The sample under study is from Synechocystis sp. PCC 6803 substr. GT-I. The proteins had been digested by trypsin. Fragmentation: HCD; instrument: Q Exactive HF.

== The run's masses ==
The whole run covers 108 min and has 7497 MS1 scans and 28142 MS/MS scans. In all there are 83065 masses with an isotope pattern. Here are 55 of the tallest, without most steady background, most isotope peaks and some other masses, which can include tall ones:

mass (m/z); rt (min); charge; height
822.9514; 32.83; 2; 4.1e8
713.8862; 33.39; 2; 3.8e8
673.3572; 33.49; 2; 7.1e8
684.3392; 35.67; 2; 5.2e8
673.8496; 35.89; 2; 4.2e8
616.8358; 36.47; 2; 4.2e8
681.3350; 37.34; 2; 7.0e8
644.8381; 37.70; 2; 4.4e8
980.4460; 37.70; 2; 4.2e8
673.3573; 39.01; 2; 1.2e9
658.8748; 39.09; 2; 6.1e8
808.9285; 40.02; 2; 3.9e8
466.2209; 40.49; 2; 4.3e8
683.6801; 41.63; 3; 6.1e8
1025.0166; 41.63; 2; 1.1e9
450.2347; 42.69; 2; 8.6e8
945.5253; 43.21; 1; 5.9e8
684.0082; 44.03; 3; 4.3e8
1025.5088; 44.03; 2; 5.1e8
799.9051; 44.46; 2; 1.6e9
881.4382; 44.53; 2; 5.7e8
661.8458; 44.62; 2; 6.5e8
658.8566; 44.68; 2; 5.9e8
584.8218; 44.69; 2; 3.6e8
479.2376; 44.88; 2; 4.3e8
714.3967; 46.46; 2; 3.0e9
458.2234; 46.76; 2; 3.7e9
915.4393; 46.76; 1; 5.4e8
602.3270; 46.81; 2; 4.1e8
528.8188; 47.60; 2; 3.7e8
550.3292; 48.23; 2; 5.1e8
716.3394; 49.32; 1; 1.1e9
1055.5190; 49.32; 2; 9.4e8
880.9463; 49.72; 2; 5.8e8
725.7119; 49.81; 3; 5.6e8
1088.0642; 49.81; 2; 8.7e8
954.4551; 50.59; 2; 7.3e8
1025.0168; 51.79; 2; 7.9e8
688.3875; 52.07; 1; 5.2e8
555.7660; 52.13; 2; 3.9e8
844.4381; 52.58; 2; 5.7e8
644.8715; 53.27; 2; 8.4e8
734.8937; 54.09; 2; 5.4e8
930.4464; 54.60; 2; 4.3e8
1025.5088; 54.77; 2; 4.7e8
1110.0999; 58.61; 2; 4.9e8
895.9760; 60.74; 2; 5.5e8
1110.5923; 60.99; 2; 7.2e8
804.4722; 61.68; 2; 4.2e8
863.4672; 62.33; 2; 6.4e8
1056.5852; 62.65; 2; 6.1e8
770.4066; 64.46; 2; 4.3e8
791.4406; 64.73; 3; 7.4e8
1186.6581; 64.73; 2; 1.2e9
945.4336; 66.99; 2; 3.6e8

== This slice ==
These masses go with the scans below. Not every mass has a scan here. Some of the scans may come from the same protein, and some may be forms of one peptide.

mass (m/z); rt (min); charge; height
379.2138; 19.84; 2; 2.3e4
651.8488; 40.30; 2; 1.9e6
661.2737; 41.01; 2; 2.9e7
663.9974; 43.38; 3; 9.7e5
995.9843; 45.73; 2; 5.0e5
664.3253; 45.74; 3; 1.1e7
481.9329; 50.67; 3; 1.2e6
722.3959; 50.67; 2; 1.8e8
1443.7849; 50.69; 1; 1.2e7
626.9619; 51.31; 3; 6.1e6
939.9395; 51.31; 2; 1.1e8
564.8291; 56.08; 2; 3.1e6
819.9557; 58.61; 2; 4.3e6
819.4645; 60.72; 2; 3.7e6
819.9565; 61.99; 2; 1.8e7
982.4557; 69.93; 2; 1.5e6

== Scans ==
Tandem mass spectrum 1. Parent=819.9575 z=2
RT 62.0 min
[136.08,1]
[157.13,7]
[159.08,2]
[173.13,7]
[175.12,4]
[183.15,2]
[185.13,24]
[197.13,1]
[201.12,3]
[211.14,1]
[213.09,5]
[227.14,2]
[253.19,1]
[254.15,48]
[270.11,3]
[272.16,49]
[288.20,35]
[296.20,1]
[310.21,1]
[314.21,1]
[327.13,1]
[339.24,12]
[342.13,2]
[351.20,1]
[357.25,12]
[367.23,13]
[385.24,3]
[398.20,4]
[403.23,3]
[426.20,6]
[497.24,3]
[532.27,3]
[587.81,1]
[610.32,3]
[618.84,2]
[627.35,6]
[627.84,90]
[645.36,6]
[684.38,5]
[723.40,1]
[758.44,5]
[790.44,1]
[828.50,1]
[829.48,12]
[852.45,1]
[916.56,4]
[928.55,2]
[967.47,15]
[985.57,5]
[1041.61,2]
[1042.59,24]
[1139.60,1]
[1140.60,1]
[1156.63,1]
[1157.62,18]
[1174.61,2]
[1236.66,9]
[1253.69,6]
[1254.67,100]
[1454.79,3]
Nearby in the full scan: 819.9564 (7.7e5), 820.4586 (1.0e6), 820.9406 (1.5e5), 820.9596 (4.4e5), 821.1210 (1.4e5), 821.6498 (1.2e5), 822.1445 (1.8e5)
First choice: IASLPN[Deamidated]GGVALLEN[Deamidated]LR (prob. 0.99)
Interpreted peaks: 175.12 y1 | 288.20 y2 | 403.23 y3 | 532.27 y4 | 645.36 y5 | 758.44 y6 | 829.48 y7 | 928.55 y8 | 985.57 y9 | 1042.59 y10 | 1157.62 y11 | 1254.67 y12 | 627.84 y12²⁺ | 684.38 y13²⁺ | 1454.79 y14 | 185.13 b2 | 272.16 b3 | 385.24 b4 | 627.35 y5-H2O | 1139.60 y11-H2O | 1140.60 y11-NH3 | 618.84 y12-H2O²⁺ | 254.15 b3-H2O | 367.23 b4-H2O | 157.13 a2 | 357.25 a4 | 159.08 internal AS | 173.13 internal SL-CO | 183.15 internal LP-CO | 201.12 internal SL | 211.14 internal LP | 213.09 internal PN[Deamidated] | 270.11 internal PN[Deamidated]G | 327.13 internal PN[Deamidated]GG | 426.20 internal PN[Deamidated]GGV | 497.24 internal PN[Deamidated]GGVA

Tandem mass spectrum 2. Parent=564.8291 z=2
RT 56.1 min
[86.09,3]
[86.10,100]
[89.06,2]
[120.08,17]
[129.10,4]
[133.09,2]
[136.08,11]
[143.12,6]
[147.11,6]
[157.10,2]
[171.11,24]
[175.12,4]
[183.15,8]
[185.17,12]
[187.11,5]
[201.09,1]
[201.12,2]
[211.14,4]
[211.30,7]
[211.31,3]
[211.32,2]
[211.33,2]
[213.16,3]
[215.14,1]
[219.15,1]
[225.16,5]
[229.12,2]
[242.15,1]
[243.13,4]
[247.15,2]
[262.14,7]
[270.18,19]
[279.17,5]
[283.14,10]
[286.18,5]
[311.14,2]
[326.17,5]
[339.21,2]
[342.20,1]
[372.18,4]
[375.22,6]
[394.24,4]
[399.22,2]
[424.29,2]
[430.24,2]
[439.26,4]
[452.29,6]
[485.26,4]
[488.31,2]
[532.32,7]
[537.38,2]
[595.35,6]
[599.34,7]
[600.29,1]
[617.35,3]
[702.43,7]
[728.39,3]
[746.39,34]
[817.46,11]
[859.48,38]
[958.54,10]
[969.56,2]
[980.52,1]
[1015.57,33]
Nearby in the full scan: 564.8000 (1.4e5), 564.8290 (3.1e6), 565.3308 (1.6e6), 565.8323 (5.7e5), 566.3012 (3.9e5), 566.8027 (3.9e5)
First choice: IGVIET[Formyl]LLDK (prob. 0.90)
Interpreted peaks: 147.11 y1 | 262.14 y2 | 375.22 y3 | 488.31 y4 | 617.35 y5 | 746.39 y6 | 859.48 y7 | 430.24 y7²⁺ | 958.54 y8 | 1015.57 y9 | 171.11 b2 | 270.18 b3 | 129.10 y1-H2O | 599.34 y5-H2O | 728.39 y6-H2O | 143.12 a2 | 157.10 internal GV | 185.17 internal VI-CO | 201.12 internal LD-CO | 213.16 internal VI | 215.14 internal IE-CO | 229.12 internal LD | 243.13 internal IE | 342.20 internal VIE | 372.18 internal IET[Formyl] | 399.22 internal GVIE | 485.26 internal IET[Formyl]L | 86.10 L/I immonium

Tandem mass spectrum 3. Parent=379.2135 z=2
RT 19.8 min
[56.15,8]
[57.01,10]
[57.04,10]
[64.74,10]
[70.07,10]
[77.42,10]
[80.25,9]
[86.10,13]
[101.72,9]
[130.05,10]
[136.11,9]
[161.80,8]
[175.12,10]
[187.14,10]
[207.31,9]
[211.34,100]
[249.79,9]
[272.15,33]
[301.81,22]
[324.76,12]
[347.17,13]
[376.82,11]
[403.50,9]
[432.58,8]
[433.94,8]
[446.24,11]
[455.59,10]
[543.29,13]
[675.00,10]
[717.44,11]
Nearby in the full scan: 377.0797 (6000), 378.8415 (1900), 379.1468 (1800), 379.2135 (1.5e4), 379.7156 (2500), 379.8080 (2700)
First choice: LTPVGDR (prob. 0.98)
Interpreted peaks: 175.12 y1 | 347.17 y3 | 446.24 y4 | 543.29 y5 | 272.15 y5²⁺ | 187.14 a2 | 70.07 P immonium | 86.10 L/I immonium

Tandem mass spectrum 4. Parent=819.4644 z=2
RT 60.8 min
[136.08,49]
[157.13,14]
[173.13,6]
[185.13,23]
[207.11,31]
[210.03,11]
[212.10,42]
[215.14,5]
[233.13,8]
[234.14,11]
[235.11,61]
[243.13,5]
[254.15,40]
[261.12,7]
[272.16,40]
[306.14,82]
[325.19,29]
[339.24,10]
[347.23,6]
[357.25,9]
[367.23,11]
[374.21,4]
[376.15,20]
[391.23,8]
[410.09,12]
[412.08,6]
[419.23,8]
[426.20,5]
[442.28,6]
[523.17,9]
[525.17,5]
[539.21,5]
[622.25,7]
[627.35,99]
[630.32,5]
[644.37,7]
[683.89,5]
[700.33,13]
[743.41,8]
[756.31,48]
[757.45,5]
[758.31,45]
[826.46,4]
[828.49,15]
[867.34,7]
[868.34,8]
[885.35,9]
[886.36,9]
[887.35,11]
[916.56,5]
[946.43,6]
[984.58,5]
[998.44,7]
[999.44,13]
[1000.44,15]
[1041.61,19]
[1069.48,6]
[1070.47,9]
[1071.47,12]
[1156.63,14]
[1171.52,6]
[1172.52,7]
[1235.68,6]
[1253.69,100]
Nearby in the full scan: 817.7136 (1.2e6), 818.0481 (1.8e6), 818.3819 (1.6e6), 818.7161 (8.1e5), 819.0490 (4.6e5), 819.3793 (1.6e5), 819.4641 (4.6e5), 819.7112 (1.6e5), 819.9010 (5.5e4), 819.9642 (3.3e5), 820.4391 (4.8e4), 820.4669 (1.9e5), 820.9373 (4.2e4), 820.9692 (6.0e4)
Against scan 1, this peptide measures about 0.99 Da lighter. The peaks in common include scan 1's b2 and b3. Shifted by that mass: scan 1's y5 to 644.37, y6 to 757.45, y7 to 828.49, y9 to 984.58, y10 to 1041.61.
First choice: IASLPN[Deamidated]GGVALLENLR (prob. 0.99)
Interpreted peaks: 644.37 y5 | 757.45 y6 | 828.49 y7 | 984.58 y9 | 1041.61 y10 | 1156.63 y11 | 1253.69 y12 | 627.35 y12²⁺ | 683.89 y13²⁺ | 185.13 b2 | 272.16 b3 | 1235.68 y12-H2O | 254.15 b3-H2O | 367.23 b4-H2O | 157.13 a2 | 426.20 internal PN[Deamidated]GGV

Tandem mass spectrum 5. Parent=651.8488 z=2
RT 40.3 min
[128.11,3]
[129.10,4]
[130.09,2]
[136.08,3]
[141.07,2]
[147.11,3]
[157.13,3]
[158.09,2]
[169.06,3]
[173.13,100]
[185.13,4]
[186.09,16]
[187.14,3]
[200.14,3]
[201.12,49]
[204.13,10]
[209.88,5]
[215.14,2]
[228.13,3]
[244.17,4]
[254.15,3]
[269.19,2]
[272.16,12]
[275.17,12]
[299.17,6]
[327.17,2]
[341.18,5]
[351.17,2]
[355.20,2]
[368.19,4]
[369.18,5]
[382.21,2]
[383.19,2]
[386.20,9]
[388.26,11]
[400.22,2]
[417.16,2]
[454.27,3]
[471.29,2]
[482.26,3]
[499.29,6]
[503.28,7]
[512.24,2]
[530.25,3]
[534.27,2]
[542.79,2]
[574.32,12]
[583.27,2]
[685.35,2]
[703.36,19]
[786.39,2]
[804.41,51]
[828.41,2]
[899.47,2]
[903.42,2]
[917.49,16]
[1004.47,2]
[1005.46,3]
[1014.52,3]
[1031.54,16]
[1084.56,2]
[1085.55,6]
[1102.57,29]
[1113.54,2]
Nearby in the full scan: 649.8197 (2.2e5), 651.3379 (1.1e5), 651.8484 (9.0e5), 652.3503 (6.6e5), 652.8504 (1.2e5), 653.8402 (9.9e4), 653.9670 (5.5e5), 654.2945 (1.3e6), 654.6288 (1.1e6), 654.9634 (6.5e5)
First choice: SIANLTEADLAGK (prob. 0.99)
Interpreted peaks: 147.11 y1 | 204.13 y2 | 275.17 y3 | 388.26 y4 | 503.28 y5 | 574.32 y6 | 703.36 y7 | 804.41 y8 | 917.49 y9 | 1031.54 y10 | 1102.57 y11 | 201.12 b2 | 272.16 b3 | 386.20 b4 | 499.29 b5 | 129.10 y1-H2O | 130.09 y1-NH3 | 685.35 y7-H2O | 786.39 y8-H2O | 1014.52 y10-NH3 | 1084.56 y11-H2O | 1085.55 y11-NH3 | 542.79 y11-H2O²⁺ | 254.15 b3-H2O | 368.19 b4-H2O | 369.18 b4-NH3 | 482.26 b5-NH3 | 173.13 a2 | 244.17 a3 | 471.29 a5 | 157.13 internal IA-CO | 158.09 internal AN-CO | 185.13 internal IA | 186.09 internal AN | 187.14 internal LT-CO | 200.14 internal NL-CO | 215.14 internal LT | 228.13 internal NL | 299.17 internal IAN | 400.22 internal ANLT | 417.16 internal TEAD

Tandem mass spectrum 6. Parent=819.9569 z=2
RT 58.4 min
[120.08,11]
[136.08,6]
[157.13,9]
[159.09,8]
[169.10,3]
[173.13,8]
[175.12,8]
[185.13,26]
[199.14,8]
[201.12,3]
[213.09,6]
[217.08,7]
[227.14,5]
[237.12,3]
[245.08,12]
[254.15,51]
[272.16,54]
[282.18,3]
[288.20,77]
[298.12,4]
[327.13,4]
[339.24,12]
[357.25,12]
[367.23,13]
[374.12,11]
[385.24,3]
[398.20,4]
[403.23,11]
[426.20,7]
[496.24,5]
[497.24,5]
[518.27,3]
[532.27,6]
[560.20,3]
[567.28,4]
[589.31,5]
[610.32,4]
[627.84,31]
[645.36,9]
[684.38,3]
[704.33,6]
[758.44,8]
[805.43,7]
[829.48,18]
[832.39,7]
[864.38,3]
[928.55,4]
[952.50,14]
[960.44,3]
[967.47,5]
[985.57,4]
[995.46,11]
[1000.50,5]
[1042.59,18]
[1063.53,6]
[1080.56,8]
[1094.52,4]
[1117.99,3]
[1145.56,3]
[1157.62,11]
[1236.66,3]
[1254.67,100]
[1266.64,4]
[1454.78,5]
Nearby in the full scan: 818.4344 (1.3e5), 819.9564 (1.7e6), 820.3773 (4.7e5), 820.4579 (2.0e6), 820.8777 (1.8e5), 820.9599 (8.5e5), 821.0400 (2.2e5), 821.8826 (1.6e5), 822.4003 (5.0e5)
The same precursor as scan 1, but 4 min earlier. Recurring here: scan 1's y8, y9, y10, y11, y12, y12²⁺, y13²⁺ and y14.
First choice: IASLPN[Deamidated]GGVALLEN[Deamidated]LR (prob. 0.99)
Interpreted peaks: 175.12 y1 | 288.20 y2 | 403.23 y3 | 532.27 y4 | 645.36 y5 | 758.44 y6 | 829.48 y7 | 928.55 y8 | 985.57 y9 | 1042.59 y10 | 1157.62 y11 | 1254.67 y12 | 627.84 y12²⁺ | 684.38 y13²⁺ | 1454.78 y14 | 185.13 b2 | 272.16 b3 | 385.24 b4 | 1236.66 y12-H2O | 254.15 b3-H2O | 367.23 b4-H2O | 157.13 a2 | 357.25 a4 | 173.13 internal SL-CO | 201.12 internal SL | 213.09 internal PN[Deamidated] | 217.08 internal EN[Deamidated]-CO | 245.08 internal EN[Deamidated] | 327.13 internal PN[Deamidated]GG | 426.20 internal PN[Deamidated]GGV | 497.24 internal PN[Deamidated]GGVA

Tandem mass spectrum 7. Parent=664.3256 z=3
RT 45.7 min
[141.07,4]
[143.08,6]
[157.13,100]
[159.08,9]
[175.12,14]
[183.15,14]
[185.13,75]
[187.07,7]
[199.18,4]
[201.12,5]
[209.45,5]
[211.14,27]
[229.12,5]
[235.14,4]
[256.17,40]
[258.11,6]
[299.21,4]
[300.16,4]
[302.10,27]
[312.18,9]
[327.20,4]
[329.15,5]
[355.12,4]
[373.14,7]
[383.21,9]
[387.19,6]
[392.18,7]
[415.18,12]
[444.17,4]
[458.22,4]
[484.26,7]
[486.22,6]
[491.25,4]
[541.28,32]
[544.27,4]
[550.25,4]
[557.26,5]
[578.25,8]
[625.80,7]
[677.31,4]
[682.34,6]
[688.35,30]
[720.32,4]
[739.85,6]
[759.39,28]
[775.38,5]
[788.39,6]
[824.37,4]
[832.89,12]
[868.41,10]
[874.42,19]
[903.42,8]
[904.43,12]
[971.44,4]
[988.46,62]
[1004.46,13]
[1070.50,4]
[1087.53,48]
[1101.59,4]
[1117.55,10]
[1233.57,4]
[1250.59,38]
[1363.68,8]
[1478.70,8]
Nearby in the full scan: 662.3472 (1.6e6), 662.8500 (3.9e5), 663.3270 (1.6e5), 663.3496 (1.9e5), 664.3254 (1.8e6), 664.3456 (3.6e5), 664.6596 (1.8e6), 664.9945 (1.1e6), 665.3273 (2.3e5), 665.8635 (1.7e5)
First choice: ALAAN[Deamidated]ADLYVNDAFGTAHR (prob. 0.99)
Interpreted peaks: 175.12 y1 | 312.18 y2 | 383.21 y3 | 484.26 y4 | 541.28 y5 | 688.35 y6 | 759.39 y7 | 874.42 y8 | 988.46 y9 | 1087.53 y10 | 544.27 y10²⁺ | 1250.59 y11 | 625.80 y11²⁺ | 1363.68 y12 | 682.34 y12²⁺ | 1478.70 y13 | 739.85 y13²⁺ | 775.38 y14²⁺ | 832.89 y15²⁺ | 868.41 y16²⁺ | 185.13 b2 | 256.17 b3 | 327.20 b4 | 1117.55 b11 | 971.44 y9-NH3 | 486.22 y9-NH3²⁺ | 1070.50 y10-NH3 | 1233.57 y11-NH3 | 824.37 y15-NH3²⁺ | 157.13 a2 | 299.21 a4 | 141.07 internal GT-H2O | 143.08 internal AA | 159.08 internal GT | 187.07 internal AN[Deamidated] | 201.12 internal DL-CO | 229.12 internal DL | 258.11 internal AAN[Deamidated] | 300.16 internal ADL | 302.10 internal N[Deamidated]AD | 329.15 internal VND | 373.14 internal AN[Deamidated]AD | 392.18 internal DLY | 415.18 internal N[Deamidated]ADL

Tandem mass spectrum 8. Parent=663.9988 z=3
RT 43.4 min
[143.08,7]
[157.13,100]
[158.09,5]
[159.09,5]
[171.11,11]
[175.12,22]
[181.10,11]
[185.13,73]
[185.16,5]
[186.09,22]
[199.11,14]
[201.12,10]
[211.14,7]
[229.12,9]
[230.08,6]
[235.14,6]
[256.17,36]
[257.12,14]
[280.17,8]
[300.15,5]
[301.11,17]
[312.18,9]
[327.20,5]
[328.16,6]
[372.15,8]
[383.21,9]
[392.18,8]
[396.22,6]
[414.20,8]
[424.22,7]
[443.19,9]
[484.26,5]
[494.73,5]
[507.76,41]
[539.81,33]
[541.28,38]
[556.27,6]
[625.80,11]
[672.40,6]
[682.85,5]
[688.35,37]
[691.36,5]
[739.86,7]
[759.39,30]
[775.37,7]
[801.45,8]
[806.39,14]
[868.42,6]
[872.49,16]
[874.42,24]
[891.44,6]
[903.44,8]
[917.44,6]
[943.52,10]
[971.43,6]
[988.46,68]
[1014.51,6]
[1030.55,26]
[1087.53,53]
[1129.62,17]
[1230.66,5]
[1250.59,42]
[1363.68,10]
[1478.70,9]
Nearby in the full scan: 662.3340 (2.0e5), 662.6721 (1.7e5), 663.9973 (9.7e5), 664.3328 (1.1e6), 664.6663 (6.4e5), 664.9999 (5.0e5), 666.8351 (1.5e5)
Against scan 7, this peptide measures about 0.98 Da lighter. The peaks in common include that scan's y9, y10, y11, y11²⁺, y12, y13, y13²⁺ and y14²⁺.
First choice: ALAANADLYVNDAFGTAHR (prob. 0.99)
Interpreted peaks: 175.12 y1 | 312.18 y2 | 383.21 y3 | 484.26 y4 | 541.28 y5 | 688.35 y6 | 759.39 y7 | 874.42 y8 | 988.46 y9 | 494.73 y9²⁺ | 1087.53 y10 | 1250.59 y11 | 625.80 y11²⁺ | 1363.68 y12 | 1478.70 y13 | 739.86 y13²⁺ | 775.37 y14²⁺ | 185.13 b2 | 256.17 b3 | 327.20 b4 | 158.09 y1-NH3 | 971.43 y9-NH3 | 424.22 b5-NH3 | 157.13 a2 | 143.08 internal AA | 186.09 internal AN | 201.12 internal DL-CO | 229.12 internal DL | 230.08 internal ND | 257.12 internal AAN | 300.15 internal ADL | 301.11 internal NAD | 328.16 internal AANA | 372.15 internal ANAD | 392.18 internal DLY | 414.20 internal NADL

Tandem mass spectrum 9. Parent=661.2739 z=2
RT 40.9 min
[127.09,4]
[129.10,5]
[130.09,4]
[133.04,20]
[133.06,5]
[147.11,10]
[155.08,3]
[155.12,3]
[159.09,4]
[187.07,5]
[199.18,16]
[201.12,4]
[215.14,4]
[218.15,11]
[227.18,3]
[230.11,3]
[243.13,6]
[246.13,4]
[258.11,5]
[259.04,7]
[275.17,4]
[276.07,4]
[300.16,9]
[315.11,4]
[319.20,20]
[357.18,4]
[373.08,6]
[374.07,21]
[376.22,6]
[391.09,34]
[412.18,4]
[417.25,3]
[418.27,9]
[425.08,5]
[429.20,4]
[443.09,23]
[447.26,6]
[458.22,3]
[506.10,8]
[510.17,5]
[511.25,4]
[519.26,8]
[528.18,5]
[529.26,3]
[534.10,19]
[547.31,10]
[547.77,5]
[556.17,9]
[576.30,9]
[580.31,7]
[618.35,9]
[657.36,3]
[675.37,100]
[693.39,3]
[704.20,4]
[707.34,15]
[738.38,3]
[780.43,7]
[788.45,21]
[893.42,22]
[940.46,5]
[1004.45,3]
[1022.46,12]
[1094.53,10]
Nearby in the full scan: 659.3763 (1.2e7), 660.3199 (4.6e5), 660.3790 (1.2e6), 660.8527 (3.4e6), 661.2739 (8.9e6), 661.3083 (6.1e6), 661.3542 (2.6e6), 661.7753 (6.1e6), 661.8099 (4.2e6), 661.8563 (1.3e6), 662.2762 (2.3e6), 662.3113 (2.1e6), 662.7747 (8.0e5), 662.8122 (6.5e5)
First choice: C[Pyro-carbamidomethyl]DDC[Carbamidomethyl]IGAEVTAK (prob. 0.75)
Interpreted peaks: 147.11 y1 | 218.15 y2 | 319.20 y3 | 418.27 y4 | 547.31 y5 | 618.35 y6 | 675.37 y7 | 788.45 y8 | 259.04 b2 | 374.07 b3 | 534.10 b4 | 704.20 b6 | 129.10 y1-H2O | 130.09 y1-NH3 | 201.12 y2-NH3 | 657.36 y7-H2O | 506.10 a4 | 258.11 internal GAE | 276.07 internal DC[Carbamidomethyl] | 300.16 internal AEV | 357.18 internal GAEV | 391.09 internal DDC[Carbamidomethyl] | 133.04 C(cam) immonium

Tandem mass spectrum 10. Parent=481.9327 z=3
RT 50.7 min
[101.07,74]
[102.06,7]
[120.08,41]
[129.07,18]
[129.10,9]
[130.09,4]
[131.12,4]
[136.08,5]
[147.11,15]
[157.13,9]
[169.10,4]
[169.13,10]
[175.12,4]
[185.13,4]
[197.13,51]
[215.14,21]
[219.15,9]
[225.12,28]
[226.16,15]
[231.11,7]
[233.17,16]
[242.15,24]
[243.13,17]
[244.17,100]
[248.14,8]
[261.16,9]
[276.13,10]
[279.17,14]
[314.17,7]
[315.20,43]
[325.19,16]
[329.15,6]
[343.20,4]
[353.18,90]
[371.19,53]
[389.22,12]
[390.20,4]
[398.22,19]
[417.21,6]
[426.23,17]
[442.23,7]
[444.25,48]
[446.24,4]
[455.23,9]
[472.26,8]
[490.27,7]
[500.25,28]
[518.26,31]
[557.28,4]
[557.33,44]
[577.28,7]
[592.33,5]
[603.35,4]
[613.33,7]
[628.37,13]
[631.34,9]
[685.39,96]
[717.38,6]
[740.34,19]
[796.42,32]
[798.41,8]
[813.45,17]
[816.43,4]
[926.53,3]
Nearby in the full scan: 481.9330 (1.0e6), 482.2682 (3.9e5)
First choice: ELQFLQGAIEAPK (prob. 0.99)
Interpreted peaks: 147.11 y1 | 244.17 y2 | 315.20 y3 | 444.25 y4 | 557.33 y5 | 279.17 y5²⁺ | 628.37 y6 | 685.39 y7 | 343.20 y7²⁺ | 813.45 y8 | 926.53 y9 | 243.13 b2 | 371.19 b3 | 518.26 b4 | 631.34 b5 | 816.43 b7 | 129.10 y1-H2O | 130.09 y1-NH3 | 226.16 y2-H2O | 426.23 y4-H2O | 796.42 y8-NH3 | 398.22 y8-H2O²⁺ | 592.33 y11-H2O²⁺ | 225.12 b2-H2O | 353.18 b3-H2O | 500.25 b4-H2O | 613.33 b5-H2O | 798.41 b7-H2O | 102.06 a1 | 215.14 a2 | 490.27 a4 | 603.35 a5 | 129.07 internal GA | 157.13 internal AI-CO | 169.10 internal AP | 185.13 internal AI | 233.17 internal FL-CO | 242.15 internal LQ | 248.14 internal QF-CO | 261.16 internal FL | 276.13 internal QF | 314.17 internal AIE | 389.22 internal LQF | 446.24 internal FLQG | 101.07 Q immonium | 120.08 F immonium

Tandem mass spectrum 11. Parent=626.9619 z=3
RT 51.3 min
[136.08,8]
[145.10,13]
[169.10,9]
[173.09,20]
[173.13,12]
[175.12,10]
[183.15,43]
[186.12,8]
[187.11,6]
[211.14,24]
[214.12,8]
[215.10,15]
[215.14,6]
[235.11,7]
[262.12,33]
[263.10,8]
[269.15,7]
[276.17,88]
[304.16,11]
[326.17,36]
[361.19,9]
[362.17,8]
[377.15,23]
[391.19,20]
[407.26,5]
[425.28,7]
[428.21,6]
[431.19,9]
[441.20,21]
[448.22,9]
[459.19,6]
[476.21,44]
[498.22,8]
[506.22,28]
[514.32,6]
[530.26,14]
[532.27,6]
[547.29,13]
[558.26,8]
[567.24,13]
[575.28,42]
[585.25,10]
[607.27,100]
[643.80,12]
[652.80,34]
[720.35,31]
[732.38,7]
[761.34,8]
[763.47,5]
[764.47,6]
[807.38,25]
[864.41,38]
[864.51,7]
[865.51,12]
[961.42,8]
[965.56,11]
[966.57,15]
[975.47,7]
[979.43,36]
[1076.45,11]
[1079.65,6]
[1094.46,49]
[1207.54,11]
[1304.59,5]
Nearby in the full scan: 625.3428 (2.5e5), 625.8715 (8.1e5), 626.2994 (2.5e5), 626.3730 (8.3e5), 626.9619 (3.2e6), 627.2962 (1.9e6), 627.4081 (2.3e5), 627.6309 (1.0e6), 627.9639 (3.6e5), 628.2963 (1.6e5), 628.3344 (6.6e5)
First choice: VDFNVPLDN[Deamidated]GSITDDTR (prob. 0.99)
Interpreted peaks: 175.12 y1 | 276.17 y2 | 391.19 y3 | 506.22 y4 | 607.27 y5 | 720.35 y6 | 807.38 y7 | 864.41 y8 | 979.43 y9 | 1094.46 y10 | 1207.54 y11 | 1304.59 y12 | 652.80 y12²⁺ | 215.10 b2 | 362.17 b3 | 476.21 b4 | 575.28 b5 | 961.42 y9-H2O | 1076.45 y10-H2O | 643.80 y12-H2O²⁺ | 459.19 b4-NH3 | 558.26 b5-NH3 | 187.11 a2 | 448.22 a4 | 547.29 a5 | 183.15 internal PL-CO | 186.12 internal NV-CO | 211.14 internal PL | 214.12 internal NV | 215.14 internal IT | 235.11 internal DF-CO | 262.12 internal FN | 263.10 internal DF | 326.17 internal PLD | 361.19 internal FNV | 377.15 internal DFN | 441.20 internal PLDN[Deamidated] | 498.22 internal PLDN[Deamidated]G | 585.25 internal PLDN[Deamidated]GS

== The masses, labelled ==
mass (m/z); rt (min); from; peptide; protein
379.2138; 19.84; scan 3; LTPVGDR; pgk
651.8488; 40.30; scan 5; SIANLTEADLAGK; pgk
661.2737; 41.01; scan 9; C[Pyro-carbamidomethyl]DDC[Carbamidomethyl]IGAEVTAK (uncertain); pgk, if the peptide is right
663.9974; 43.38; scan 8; ALAANADLYVNDAFGTAHR; pgk
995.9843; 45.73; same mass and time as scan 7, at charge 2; ALAAN[Deamidated]ADLYVNDAFGTAHR; pgk
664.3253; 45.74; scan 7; ALAAN[Deamidated]ADLYVNDAFGTAHR; pgk
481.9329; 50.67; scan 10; ELQFLQGAIEAPK; pgk
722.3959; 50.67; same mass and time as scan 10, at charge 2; ELQFLQGAIEAPK; pgk
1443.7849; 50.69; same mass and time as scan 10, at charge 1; ELQFLQGAIEAPK; pgk
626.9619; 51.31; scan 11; VDFNVPLDN[Deamidated]GSITDDTR; pgk
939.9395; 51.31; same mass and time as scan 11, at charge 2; VDFNVPLDN[Deamidated]GSITDDTR; pgk
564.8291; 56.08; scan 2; IGVIET[Formyl]LLDK; pgk
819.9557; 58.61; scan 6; IASLPN[Deamidated]GGVALLEN[Deamidated]LR; pgk
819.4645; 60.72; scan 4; IASLPN[Deamidated]GGVALLENLR; pgk
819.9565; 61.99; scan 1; IASLPN[Deamidated]GGVALLEN[Deamidated]LR; pgk
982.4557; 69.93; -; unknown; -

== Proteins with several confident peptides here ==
- Scans 1, 2, 3, 4, 5, 6, 7, 8, 10 and 11: 7 peptides of Phosphoglycerate kinase (pgk, P74421). These scans cover residues 6-18, 24-40, 77-83, 107-122, 137-155, 179-191 and 207-216 of its 401 residues. Scan 9 may belong here too.